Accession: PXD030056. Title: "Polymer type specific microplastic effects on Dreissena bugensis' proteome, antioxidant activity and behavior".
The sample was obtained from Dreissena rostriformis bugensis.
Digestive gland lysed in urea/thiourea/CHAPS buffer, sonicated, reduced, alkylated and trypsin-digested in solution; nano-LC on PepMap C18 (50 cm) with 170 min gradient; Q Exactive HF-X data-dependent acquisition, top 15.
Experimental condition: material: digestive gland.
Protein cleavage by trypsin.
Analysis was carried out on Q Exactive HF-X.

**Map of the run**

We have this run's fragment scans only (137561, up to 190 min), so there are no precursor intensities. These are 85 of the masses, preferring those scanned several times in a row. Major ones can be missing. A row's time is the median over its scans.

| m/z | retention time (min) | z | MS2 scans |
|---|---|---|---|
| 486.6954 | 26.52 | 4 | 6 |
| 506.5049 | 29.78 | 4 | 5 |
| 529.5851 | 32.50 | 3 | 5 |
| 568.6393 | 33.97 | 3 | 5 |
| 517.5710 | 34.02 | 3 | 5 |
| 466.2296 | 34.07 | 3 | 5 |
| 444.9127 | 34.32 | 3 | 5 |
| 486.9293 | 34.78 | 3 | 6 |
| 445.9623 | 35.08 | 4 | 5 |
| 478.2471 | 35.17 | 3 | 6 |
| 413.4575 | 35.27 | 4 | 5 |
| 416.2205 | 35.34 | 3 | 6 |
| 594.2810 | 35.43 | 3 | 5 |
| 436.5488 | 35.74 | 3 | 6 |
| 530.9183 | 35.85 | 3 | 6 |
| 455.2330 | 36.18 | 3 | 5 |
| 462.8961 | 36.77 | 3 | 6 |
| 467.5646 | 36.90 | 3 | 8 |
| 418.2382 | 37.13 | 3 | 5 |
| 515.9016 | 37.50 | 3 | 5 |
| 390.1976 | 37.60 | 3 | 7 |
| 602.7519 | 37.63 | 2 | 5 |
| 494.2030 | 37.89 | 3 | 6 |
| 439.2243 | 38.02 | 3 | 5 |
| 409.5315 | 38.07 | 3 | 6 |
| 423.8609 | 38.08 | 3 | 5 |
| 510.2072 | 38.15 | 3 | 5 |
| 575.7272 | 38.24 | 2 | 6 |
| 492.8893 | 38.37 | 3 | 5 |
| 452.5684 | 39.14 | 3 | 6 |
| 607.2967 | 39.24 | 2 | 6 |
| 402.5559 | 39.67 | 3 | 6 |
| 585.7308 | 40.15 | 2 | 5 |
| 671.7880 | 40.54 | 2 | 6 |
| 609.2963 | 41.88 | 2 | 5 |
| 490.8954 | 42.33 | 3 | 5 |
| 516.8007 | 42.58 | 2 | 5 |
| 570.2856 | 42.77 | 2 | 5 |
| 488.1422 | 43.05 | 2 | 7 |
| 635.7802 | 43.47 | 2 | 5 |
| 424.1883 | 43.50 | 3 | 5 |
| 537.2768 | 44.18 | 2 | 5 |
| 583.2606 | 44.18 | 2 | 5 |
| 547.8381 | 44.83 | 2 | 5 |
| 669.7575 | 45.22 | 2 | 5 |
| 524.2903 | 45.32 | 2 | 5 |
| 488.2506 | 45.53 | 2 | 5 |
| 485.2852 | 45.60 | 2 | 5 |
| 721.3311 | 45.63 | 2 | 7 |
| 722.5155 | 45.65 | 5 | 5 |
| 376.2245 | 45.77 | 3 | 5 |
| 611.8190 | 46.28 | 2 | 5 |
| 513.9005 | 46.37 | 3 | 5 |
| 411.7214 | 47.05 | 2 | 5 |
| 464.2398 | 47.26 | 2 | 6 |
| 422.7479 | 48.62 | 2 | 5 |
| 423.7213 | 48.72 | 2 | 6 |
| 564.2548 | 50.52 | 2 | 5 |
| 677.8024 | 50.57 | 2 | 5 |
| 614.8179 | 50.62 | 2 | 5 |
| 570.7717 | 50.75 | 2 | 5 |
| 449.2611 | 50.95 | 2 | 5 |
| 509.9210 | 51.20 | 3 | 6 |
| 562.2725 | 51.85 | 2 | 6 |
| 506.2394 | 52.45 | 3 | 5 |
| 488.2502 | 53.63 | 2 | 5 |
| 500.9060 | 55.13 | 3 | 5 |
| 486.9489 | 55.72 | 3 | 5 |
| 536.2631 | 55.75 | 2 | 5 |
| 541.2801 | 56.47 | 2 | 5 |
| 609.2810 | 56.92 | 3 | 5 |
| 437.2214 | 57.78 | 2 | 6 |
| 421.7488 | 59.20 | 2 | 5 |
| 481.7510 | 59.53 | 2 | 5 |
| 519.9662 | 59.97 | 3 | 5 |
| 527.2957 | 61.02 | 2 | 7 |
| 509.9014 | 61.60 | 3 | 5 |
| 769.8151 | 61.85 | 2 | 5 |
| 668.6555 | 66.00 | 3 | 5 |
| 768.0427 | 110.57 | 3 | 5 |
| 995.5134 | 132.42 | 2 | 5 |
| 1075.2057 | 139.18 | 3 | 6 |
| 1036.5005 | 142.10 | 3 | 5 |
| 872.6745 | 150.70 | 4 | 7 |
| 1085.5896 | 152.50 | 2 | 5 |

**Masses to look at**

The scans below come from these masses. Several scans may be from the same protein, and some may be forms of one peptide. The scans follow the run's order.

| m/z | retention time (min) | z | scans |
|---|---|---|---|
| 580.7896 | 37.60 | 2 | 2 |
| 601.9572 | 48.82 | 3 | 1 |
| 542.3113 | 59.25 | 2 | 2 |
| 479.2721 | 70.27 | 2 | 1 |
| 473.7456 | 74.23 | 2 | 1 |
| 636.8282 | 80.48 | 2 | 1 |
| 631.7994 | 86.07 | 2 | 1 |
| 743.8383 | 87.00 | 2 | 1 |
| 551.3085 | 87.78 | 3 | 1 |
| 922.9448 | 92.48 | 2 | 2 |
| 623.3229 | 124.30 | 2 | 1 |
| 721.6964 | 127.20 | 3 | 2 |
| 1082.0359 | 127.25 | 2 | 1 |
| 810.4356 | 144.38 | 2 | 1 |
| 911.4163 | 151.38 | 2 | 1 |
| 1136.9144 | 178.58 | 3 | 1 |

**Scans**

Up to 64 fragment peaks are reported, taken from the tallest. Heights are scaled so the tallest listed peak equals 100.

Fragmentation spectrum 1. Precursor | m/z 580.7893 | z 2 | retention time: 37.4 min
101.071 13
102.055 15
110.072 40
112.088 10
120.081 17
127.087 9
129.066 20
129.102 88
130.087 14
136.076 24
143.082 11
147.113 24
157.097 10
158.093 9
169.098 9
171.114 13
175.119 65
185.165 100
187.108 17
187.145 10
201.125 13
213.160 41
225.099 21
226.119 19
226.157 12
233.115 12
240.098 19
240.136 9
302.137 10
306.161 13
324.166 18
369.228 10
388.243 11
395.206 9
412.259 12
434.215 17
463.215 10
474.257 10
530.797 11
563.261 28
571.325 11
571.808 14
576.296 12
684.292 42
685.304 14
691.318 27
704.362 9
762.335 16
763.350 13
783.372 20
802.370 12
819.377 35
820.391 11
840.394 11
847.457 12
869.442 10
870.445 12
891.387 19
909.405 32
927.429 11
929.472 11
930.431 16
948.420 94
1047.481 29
Assignments: y1 +R (175.119), y2 +M (306.161), y3 +Q (434.215), y4 +E (563.261), y5 +Q (691.318), y6 +Q (819.377), y7 +E (948.420), y8 +V (1047.481), b2 +LV (213.160), y1-NH3 (158.093), a2 (185.165), Q immonium (101.071), E immonium (102.055), R-NH3 immonium (112.088)
Proposed sequence: LVEQQEQMR (confident)
From: Pericentriolar material 1 protein C-terminal domain-containing protein (DPMN_103129, A0A9D4H7B7, Dreissena polymorpha)

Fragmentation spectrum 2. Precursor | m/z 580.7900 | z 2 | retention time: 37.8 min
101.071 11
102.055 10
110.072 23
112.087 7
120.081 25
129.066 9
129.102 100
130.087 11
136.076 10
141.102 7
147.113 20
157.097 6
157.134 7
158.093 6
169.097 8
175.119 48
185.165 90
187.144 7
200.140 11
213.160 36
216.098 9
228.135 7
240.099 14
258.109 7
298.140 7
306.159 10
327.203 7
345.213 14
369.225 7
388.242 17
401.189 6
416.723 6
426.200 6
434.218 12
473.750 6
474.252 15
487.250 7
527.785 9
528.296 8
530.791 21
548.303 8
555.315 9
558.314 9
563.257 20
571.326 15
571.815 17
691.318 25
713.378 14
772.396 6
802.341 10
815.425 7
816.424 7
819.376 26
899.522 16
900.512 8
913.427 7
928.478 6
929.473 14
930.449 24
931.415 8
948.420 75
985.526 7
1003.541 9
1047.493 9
Same precursor as scan 1 and at about the same time. The peaks in common include that scan's y1, y2, y3, y4, y5, y6, y7 and y8.
Assignments: y1 +R (175.119), y2 +M (306.159), y3 +Q (434.218), y4 +E (563.257), y5 +Q (691.318), y6 +Q (819.376), y7 +E (948.420), y8 +V (1047.493), b2 +LV (213.160), y1-NH3 (158.093), y6-H2O^2 (401.189), a2 (185.165), Q immonium (101.071), E immonium (102.055), R-NH3 immonium (112.087)
Proposed sequence: LVEQQEQMR (confident)
From: Pericentriolar material 1 protein C-terminal domain-containing protein (DPMN_103129, A0A9D4H7B7, Dreissena polymorpha)

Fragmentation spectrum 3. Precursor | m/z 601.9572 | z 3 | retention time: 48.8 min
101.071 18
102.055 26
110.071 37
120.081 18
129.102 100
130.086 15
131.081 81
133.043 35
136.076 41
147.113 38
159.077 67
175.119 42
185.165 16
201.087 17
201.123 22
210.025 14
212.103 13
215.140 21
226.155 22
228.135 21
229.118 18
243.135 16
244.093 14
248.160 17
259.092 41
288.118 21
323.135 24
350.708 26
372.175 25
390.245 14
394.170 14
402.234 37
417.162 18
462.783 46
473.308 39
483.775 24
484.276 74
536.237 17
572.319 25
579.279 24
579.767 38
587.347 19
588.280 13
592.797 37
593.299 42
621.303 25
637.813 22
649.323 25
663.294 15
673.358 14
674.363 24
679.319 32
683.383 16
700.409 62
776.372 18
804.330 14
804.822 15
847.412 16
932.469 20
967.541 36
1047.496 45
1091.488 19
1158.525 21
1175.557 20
Assignments: none
Proposed sequence: none found

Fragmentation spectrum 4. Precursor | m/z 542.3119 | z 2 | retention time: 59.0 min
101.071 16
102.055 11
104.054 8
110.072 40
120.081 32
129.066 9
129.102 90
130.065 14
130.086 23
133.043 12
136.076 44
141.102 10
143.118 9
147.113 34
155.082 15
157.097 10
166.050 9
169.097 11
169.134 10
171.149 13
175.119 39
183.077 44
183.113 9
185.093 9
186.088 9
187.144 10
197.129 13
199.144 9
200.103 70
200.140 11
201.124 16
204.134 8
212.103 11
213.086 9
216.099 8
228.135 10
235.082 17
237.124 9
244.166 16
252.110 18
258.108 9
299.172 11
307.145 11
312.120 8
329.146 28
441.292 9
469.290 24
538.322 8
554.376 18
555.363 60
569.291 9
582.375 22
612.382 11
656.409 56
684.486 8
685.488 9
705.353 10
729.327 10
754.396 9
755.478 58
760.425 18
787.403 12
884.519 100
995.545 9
Assignments: y1 +R (175.119), y5 (555.363), y6 +T (656.409), y7 +V (755.478), y8 +E (884.519), b2 +AQ (200.103), b3 +E (329.146), b2-NH3 (183.077), b3-NH3 (312.120), Q immonium (101.071), E immonium (102.055)
Proposed sequence: AQEVTPAIVR (probable)
From: Uncharacterized protein (DPMN_017273, A0A9D4S5A3, Dreissena polymorpha)

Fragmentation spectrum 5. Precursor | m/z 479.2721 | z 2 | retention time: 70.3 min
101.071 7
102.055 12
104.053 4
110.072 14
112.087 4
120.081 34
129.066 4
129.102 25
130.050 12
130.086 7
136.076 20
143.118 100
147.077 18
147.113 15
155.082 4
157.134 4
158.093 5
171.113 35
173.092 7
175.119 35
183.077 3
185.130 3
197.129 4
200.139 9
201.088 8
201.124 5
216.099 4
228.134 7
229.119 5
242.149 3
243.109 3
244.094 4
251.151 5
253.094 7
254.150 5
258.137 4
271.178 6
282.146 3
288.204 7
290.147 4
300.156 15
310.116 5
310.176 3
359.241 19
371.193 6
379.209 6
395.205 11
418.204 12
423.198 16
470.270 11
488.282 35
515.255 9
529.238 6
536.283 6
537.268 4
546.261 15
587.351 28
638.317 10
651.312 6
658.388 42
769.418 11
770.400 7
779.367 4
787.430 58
Assignments: y1 +R (175.119), y2 +I (288.204), y3 +A (359.241), y4 +E (488.282), y5 +V (587.351), y6 +A (658.388), y7 +E (787.430), b2 +GI (171.113), b3 +E (300.156), b4 +A (371.193), y1-NH3 (158.093), y2-NH3 (271.178), y4-H2O (470.270), y7-H2O (769.418), y7-NH3 (770.400), b3-H2O (282.146), a2 (143.118), internal AI-CO (157.134), internal EA-CO (173.092), internal EA-H2O (183.077), internal AI (185.130), internal EA (201.088), internal VE-CO (201.124), internal VE (229.119), E immonium (102.055), R-NH3 immonium (112.087)
Proposed sequence: GIEAVEAIR (confident)
From: TROVE domain-containing protein (DPMN_100593, A0A9D4LG75, Dreissena polymorpha)

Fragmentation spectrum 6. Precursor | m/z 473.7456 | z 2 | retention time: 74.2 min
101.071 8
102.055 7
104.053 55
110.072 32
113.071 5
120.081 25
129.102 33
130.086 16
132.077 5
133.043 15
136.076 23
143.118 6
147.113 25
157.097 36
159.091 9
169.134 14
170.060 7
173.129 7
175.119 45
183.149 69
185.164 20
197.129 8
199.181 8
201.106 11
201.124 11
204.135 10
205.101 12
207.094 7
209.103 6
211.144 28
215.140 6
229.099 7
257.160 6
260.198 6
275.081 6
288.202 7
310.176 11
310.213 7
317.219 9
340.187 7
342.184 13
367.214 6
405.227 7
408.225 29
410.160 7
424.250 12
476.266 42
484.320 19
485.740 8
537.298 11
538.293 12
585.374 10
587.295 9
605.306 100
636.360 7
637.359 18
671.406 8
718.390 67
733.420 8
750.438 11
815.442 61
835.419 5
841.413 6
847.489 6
Assignments: y1 +R (175.119), y3 +MV (405.227), y4 +A (476.266), y5 +E (605.306), y6 +I (718.390), y7 +P (815.442), y7^2 (408.225), b2 +MP (229.099), b3 +I (342.184), y2-NH3 (257.160), y5-H2O (587.295), a2 (201.106), internal PI-CO (183.149), internal PI (211.144), internal PIE (340.187), E immonium (102.055), M immonium (104.053)
Proposed sequence: MPIEAMVR (confident)
From: TROVE domain-containing protein (DPMN_100593, A0A9D4LG75, Dreissena polymorpha)

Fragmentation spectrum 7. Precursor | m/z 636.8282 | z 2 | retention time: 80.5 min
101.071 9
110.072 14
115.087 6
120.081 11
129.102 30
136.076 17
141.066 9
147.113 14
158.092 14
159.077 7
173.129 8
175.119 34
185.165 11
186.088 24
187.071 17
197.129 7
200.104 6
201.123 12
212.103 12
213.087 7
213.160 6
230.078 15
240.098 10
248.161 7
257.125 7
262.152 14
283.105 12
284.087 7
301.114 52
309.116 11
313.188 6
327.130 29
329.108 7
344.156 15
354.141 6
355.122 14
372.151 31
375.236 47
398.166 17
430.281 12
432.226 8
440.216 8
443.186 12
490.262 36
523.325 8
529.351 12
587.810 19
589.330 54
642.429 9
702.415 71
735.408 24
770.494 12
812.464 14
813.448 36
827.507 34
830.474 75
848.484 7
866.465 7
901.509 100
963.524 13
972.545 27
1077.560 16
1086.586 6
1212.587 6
Assignments: y1 +K (147.113), y4 +DLS(+27.99) (490.262), y5 +V (589.330), y6 +L (702.415), y7 +Q (830.474), y8 +A (901.509), y9 +A (972.545), y10 +N (1086.586), b2 +AD (187.071), b3 +N (301.114), b4 +A (372.151), b5 +A (443.186), y1-H2O (129.102), y7-H2O (812.464), y7-NH3 (813.448), b3-H2O (283.105), b3-NH3 (284.087), b4-H2O (354.141), b4-NH3 (355.122), a2 (159.077), internal NA-CO (158.092), internal LV-CO (185.165), internal NA (186.088), internal AQ (200.104), internal LV (213.160), internal DN (230.078), internal NAA (257.125), internal AQL (313.188), Q immonium (101.071)
Proposed sequence: ADNAAQLVDLS(+27.99)K (probable)
From: peptidyl-tRNA hydrolase (DPMN_021126, A0A9D4SBK1, Dreissena polymorpha)

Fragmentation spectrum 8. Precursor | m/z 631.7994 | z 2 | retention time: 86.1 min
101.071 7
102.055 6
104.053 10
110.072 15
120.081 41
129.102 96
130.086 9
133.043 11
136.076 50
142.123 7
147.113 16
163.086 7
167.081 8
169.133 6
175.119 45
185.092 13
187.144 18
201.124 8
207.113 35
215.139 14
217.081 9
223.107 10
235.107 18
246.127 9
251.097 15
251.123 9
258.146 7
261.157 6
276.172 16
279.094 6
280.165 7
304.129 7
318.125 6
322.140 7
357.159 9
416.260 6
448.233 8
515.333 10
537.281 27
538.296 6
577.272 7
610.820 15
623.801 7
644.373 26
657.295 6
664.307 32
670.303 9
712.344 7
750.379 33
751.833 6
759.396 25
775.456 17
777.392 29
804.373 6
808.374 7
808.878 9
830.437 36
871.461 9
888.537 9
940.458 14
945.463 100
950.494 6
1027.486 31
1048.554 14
Assignments: y1 +R (175.119), y3 +IC(+57.02) (448.233), y4 +E (577.272), y5 +S (664.307), y6 +L (777.392), y7 +Y (940.458), y8 +S (1027.486), b2 +AY (235.107), b3 +S (322.140), y2-NH3 (318.125), b3-H2O (304.129), a2 (207.113), E immonium (102.055), C(cam) immonium (133.043), Y immonium (136.076)
Proposed sequence: AYSYLSEIC(+57.02)R picked at isotope +1 (confident)
From: TROVE domain-containing protein (DPMN_100593, A0A9D4LG75, Dreissena polymorpha)

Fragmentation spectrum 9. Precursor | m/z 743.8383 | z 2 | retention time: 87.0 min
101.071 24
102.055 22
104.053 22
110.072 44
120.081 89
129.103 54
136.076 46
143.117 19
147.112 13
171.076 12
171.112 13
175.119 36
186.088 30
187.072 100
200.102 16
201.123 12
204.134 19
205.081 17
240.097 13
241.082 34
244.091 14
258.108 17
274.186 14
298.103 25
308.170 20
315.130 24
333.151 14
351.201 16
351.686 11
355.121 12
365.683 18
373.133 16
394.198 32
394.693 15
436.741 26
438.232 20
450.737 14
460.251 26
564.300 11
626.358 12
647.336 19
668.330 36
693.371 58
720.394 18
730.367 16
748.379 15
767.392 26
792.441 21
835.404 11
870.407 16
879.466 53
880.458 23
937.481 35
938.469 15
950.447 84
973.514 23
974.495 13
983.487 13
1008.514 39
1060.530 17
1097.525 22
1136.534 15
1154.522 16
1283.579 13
Assignments: y2 +EG (205.081), b5 (647.336), b6 +T (748.379), b7 +S (835.404), b8 +D (950.447), b9 +F (1097.525), b10 +G (1154.522), y2-H2O (187.072), y3-H2O (315.130), y4-NH3 (373.133), b6-H2O (730.367), b6-H2O^2 (365.683), b10-H2O (1136.534), internal FGQ (333.151), Q immonium (101.071), E immonium (102.055), F immonium (120.081)
Proposed sequence: KLEEFTSDFGQEG (confident)
From: vesicle-fusing ATPase (DPMN_176516, A0A9D4E720, Dreissena polymorpha)

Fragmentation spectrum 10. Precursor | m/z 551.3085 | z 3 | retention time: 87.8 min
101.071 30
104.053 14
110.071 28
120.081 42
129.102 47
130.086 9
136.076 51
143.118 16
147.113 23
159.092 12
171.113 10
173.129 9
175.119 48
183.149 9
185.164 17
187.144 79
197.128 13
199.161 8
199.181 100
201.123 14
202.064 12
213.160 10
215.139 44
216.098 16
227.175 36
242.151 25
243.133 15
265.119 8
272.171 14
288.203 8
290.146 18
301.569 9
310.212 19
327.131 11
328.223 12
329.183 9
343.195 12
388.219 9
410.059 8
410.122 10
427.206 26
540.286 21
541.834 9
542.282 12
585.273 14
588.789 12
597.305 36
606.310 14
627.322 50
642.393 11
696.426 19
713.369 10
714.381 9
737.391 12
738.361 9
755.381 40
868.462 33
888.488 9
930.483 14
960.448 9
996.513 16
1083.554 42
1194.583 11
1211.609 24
Assignments: y1 +R (175.119), y2 +D (290.146), y3 +H (427.206), y4 +L (540.286), y5 +S (627.322), y6 +Q (755.381), y7 +L (868.462), y8 +Q (996.513), y9 +S (1083.554), y9^2 (542.282), y10 +Q (1211.609), y10^2 (606.310), y12^2 +TI (713.369), b2 +LL (227.175), b3 +T (328.223), y6-NH3 (738.361), y10-NH3 (1194.583), y10-H2O^2 (597.305), b3-H2O (310.212), a2 (199.181), internal SL-CO (173.129), internal LT-CO (187.144), internal LT-H2O (197.128), internal SL (201.123), internal LT (215.139), internal QS (216.098), internal IQ (242.151), internal IQS (329.183), internal TIQ (343.195), Q immonium (101.071), H immonium (110.071)
Proposed sequence: LLTIQSQLQSLHDR (confident)
From: Pericentriolar material 1 protein C-terminal domain-containing protein (DPMN_103129, A0A9D4H7B7, Dreissena polymorpha)

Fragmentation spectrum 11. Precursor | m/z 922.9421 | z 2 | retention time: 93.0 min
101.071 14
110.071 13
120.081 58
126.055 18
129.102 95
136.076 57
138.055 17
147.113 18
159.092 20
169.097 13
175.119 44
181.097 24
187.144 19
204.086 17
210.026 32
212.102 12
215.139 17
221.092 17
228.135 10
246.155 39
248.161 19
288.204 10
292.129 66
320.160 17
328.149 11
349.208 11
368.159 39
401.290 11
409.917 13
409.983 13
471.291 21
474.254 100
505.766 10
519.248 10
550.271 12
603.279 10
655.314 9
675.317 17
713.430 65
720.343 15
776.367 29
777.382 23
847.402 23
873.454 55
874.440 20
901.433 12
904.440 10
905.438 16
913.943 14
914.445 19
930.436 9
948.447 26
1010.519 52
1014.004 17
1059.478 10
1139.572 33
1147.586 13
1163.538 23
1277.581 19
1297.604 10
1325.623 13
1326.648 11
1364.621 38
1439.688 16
Assignments: y1 +R (175.119), y2 +L (288.204), y3 +L (401.290), y6 +PSQ (713.430), y7 +C(+57.02) (873.454), y8 +H (1010.519), y8^2 (505.766), y9 +E (1139.572), y10 +W (1325.623), y11 +N (1439.688), y11^2 (720.343), b2 +YQ (292.129), b4 +LN (519.248), parent-NH3^2 (913.943), Q immonium (101.071), H immonium (110.071), Y immonium (136.076), W immonium (159.092), parent-NH3^2 M+1 (914.445)
Proposed sequence: YQLNWEHC(+57.02)PSQLLR picked at isotope +1 (likely) / YQLN(+0.98)WEHC(+57.02)PSQLLR (unlikely)
From: TROVE domain-containing protein (DPMN_100593, A0A9D4LG75, Dreissena polymorpha)

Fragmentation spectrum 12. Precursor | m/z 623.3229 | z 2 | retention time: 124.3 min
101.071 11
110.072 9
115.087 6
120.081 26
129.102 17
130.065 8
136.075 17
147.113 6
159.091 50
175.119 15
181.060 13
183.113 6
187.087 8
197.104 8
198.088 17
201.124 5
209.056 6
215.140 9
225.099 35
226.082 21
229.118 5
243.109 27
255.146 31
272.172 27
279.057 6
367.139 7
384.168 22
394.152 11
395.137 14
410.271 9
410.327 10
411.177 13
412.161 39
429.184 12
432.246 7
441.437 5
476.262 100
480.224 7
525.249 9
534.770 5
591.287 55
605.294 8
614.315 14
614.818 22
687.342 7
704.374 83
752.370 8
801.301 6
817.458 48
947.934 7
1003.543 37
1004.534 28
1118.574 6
Assignments: y1 +R (175.119), y2 +P (272.172), y4 +GF (476.262), y5 +D (591.287), y6 +L (704.374), y7 +L (817.458), y8 +W (1003.543), b2 +QN (243.109), b3 +W (429.184), y2-NH3 (255.146), y6-NH3 (687.342), b2-H2O (225.099), b2-NH3 (226.082), b3-H2O (411.177), b3-NH3 (412.161), b4-NH3 (525.249), b6-H2O (752.370), a1 (101.071), parent-H2O^2 (614.315), parent-NH3^2 (614.818), internal LD-CO (201.124), internal LD (229.118), F immonium (120.081), W immonium (159.091)
Proposed sequence: QNWLLDGFPR (confident)
From: GTP:AMP phosphotransferase, mitochondrial (DPMN_082976, A0A9D3YB10, Dreissena polymorpha)

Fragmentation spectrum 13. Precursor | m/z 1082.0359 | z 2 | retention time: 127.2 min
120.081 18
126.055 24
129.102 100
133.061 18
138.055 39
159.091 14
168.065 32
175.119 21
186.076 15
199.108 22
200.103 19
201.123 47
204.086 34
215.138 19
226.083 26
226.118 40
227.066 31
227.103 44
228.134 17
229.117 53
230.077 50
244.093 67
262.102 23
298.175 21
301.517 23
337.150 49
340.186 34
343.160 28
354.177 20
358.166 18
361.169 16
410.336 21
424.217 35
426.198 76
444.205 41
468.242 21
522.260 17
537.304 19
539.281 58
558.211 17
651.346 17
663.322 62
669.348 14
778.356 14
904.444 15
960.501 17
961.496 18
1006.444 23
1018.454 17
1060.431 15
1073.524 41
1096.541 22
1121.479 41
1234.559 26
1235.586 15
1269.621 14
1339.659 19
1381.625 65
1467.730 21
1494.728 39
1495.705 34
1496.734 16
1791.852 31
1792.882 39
Assignments: y1 +R (175.119), y6 (663.322), y7 +D (778.356), y9 +EV (1006.444), y10 +D (1121.479), y11 +I (1234.559), y12 +F (1381.625), y13 +I (1494.728), y17^2 (960.501), b2 +EN (244.093), b6 (669.348), b2-H2O (226.083), b2-NH3 (227.066), b3-H2O (354.177), b6-H2O (651.346), b11-NH3 (1269.621), parent-NH3^2 (1073.524), internal PSI (298.175), F immonium (120.081)
Proposed sequence: ENKPSIIFIDEVDALC(+57.02)GSR (confident)
From: vesicle-fusing ATPase (DPMN_176516, A0A9D4E720, Dreissena polymorpha)
Apparently also in the isolation window: DLEPEIQAATSEETLIYNK (2+), giving b2 (229.117), y3 (424.217), y4 (537.304), y9 (1096.541), y13 (1467.730)

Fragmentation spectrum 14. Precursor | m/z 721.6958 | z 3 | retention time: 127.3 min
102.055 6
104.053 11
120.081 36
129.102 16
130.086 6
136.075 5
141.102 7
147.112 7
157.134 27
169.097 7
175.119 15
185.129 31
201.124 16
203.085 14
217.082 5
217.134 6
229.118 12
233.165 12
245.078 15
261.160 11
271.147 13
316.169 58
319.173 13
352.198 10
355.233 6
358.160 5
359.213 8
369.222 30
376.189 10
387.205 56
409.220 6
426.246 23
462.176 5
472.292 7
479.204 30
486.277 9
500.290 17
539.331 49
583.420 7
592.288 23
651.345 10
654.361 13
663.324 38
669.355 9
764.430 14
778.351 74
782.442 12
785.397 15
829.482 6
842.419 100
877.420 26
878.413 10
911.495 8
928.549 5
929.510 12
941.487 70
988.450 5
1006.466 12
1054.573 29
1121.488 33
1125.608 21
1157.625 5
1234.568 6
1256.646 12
Same neutral mass as scan 13, in a different charge state and at about the same time. Recurring here: that scan's b6, y1, y6, y7, y9, y10 and y11.
Assignments: y1 +R (175.119), y3 +GS (319.173), y4 +C(+57.02) (479.204), y5 +L (592.288), y6 +A (663.324), y7 +D (778.351), y8 +V (877.420), y9 +E (1006.466), y10 +D (1121.488), y11 +I (1234.568), b6 (669.355), b7 +I (782.442), b8 +F (929.510), b10 +ID (1157.625), y4-NH3 (462.176), y9-H2O (988.450), b6-H2O (651.345), b7-H2O (764.430), b8-H2O (911.495), a1 (102.055), internal IDE (358.160), internal FID (376.189), F immonium (120.081)
Proposed sequence: ENKPSIIFIDEVDALC(+57.02)GSR (confident)
From: vesicle-fusing ATPase (DPMN_176516, A0A9D4E720, Dreissena polymorpha)

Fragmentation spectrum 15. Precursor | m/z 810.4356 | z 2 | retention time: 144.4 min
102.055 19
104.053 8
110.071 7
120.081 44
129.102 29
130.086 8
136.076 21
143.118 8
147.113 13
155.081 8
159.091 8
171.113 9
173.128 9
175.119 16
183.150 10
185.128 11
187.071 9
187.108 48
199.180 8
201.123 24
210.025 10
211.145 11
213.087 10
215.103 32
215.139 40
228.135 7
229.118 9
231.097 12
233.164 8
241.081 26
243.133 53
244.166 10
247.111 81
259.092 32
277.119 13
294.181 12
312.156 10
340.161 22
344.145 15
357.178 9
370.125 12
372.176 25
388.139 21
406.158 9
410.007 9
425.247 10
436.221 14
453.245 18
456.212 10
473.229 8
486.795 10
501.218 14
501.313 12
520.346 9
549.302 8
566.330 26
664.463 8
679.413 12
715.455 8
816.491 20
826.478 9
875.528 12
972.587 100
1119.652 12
Assignments: y1 +K (147.113), y2 +F (294.181), y4 +LL (520.346), y8 (875.528), y9 +P (972.587), y9^2 (486.795), y10 +F (1119.652), b2 +IE (243.133), b3 +E (372.176), b4 +E (501.218), y1-H2O (129.102), y1-NH3 (130.086), a2 (215.139), internal PGAN (340.161), internal EEF (406.158), internal PGANI (453.245), internal PGANIL (566.330), E immonium (102.055), F immonium (120.081)
Proposed sequence: IEEEFPGANILLFK (confident)
From: Phytanoyl-CoA dioxygenase family protein (DPMN_151459, A0A9D4J498, Dreissena polymorpha)

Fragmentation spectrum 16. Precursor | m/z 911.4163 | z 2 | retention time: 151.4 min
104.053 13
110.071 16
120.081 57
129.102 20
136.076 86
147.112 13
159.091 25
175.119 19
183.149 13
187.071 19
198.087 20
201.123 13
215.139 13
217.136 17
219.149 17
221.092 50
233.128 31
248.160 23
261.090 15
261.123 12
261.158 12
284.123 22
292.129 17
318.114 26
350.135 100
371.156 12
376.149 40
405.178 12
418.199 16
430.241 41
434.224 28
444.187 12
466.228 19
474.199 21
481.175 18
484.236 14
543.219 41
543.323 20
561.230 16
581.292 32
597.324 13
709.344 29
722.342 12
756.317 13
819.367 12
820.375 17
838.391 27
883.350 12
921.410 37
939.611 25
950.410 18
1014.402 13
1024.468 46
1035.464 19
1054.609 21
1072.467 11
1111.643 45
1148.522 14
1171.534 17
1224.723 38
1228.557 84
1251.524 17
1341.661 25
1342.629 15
Assignments: y1 +K (147.112), y2 +T (248.160), y4 +GE (434.224), y5 +F (581.292), y6 +Q (709.344), y7 +E (838.391), y8 +W (1024.468), y9 +F (1171.534), y10 +G (1228.557), y11 +L (1341.661), b2 +YG (221.092), b3 +E (350.135), b4 +M (481.175), y1-H2O (129.102), y7-H2O (820.375), internal GE (187.071), internal EM (261.090), internal GEM (318.114), internal EQF (405.178), internal WEQ (444.187), M immonium (104.053), F immonium (120.081), Y immonium (136.076), W immonium (159.091)
Proposed sequence: YGEMLGFWEQFGETK (probable)
From: peptidyl-tRNA hydrolase (DPMN_021126, A0A9D4SBK1, Dreissena polymorpha)

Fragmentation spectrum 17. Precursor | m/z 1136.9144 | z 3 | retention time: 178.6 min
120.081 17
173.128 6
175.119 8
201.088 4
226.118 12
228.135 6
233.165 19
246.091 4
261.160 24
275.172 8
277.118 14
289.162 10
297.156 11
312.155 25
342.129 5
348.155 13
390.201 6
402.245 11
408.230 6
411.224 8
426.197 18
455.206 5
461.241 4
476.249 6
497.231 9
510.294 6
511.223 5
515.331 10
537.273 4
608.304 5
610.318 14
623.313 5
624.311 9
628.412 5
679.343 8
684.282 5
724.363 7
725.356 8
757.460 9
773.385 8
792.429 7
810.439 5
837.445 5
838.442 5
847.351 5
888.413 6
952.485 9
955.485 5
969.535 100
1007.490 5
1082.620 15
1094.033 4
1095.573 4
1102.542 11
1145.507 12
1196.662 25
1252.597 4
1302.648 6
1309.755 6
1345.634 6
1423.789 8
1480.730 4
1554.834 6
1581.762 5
Assignments: y1 +R (175.119), y2 +N (289.162), y3 +I (402.245), y4 +I (515.331), y5 +I (628.412), y6 +E (757.460), y8 +PD (969.535), y9 +I (1082.620), y10 +N (1196.662), y11 +L (1309.755), y12 +N (1423.789), y13 +M (1554.834), b8 (810.439), b12 (1345.634), b4-H2O (408.230), b6-H2O (608.304), b7-H2O (679.343), b8-H2O (792.429), b9-H2O (955.485), a2 (173.128), internal AE (201.088), internal PQ (226.118), internal NL (228.135), internal MN (246.091), internal PQA (297.156), internal PVD (312.155), internal PDE (342.129), internal PVDV (411.224), internal PQAE (426.197), internal PVDVV (510.294), internal PQAEAL (610.318)
Proposed sequence: TVPQAEALYN(+0.98)QEPVDVVMNLNIPDEIIINR (likely) / TVPQAEALYNQ(+0.98)EPVDVVMNLNIPDEIIINR (unlikely)
From: GTP:AMP phosphotransferase, mitochondrial (DPMN_082976, A0A9D3YB10, Dreissena polymorpha)

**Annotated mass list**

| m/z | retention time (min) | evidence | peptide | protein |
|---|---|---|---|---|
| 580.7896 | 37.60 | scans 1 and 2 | LVEQQEQMR | Pericentriolar material 1 protein C-terminal domain-containing protein (A0A9D4H7B7) |
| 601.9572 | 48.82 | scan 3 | unknown | - |
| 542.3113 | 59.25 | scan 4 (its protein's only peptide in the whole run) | AQEVTPAIVR | Uncharacterized protein (A0A9D4S5A3) (rests on one peptide) |
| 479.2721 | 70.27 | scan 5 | GIEAVEAIR | TROVE domain-containing protein (A0A9D4LG75) |
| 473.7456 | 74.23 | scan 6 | MPIEAMVR | TROVE domain-containing protein (A0A9D4LG75) |
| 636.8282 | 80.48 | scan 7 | ADNAAQLVDLS(+27.99)K | peptidyl-tRNA hydrolase (A0A9D4SBK1) |
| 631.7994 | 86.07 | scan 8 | AYSYLSEIC(+57.02)R picked at isotope +1 | TROVE domain-containing protein (A0A9D4LG75) |
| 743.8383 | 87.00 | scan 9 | KLEEFTSDFGQEG | vesicle-fusing ATPase (A0A9D4E720) |
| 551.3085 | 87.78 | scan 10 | LLTIQSQLQSLHDR | Pericentriolar material 1 protein C-terminal domain-containing protein (A0A9D4H7B7) |
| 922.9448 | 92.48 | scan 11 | YQLNWEHC(+57.02)PSQLLR picked at isotope +1 (uncertain) | TROVE domain-containing protein (A0A9D4LG75) |
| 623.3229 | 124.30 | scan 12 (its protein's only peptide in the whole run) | QNWLLDGFPR | GTP:AMP phosphotransferase, mitochondrial (A0A9D3YB10) (rests on one peptide) |
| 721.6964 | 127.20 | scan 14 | ENKPSIIFIDEVDALC(+57.02)GSR | vesicle-fusing ATPase (A0A9D4E720) |
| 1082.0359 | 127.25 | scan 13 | ENKPSIIFIDEVDALC(+57.02)GSR | vesicle-fusing ATPase (A0A9D4E720) |
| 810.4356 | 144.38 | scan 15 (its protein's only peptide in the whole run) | IEEEFPGANILLFK | Phytanoyl-CoA dioxygenase family protein (A0A9D4J498) (rests on one peptide) |
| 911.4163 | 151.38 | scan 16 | YGEMLGFWEQFGETK | peptidyl-tRNA hydrolase (A0A9D4SBK1) |
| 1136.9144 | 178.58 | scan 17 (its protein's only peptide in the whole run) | TVPQAEALYN(+0.98)QEPVDVVMNLNIPDEIIINR (uncertain) | GTP:AMP phosphotransferase, mitochondrial (A0A9D3YB10) (rests on one peptide) |

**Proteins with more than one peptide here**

- Scans 1, 2 and 10: 2 peptides of Pericentriolar material 1 protein C-terminal domain-containing protein (DPMN_103129, A0A9D4H7B7, Dreissena polymorpha). These scans cover residues 444-452 and 941-954 of its 2182 residues.
- Scans 5, 6, 8 and 11: 4 peptides of TROVE domain-containing protein (DPMN_100593, A0A9D4LG75, Dreissena polymorpha). These scans cover residues 78-86, 119-128, 273-286 and 298-305 of its 586 residues.
- Scans 7 and 16: 2 peptides of peptidyl-tRNA hydrolase (DPMN_021126, A0A9D4SBK1, Dreissena polymorpha). These scans cover residues 192-206 and 211-222 of its 271 residues.
- Scans 9, 13 and 14: 2 peptides of vesicle-fusing ATPase (DPMN_176516, A0A9D4E720, Dreissena polymorpha). These scans cover residues 219-237 and 426-438 of its 438 residues.
- Scans 12 and 17: 2 peptides of GTP:AMP phosphotransferase, mitochondrial (DPMN_082976, A0A9D3YB10, Dreissena polymorpha). These scans cover residues 72-111 of its 215 residues.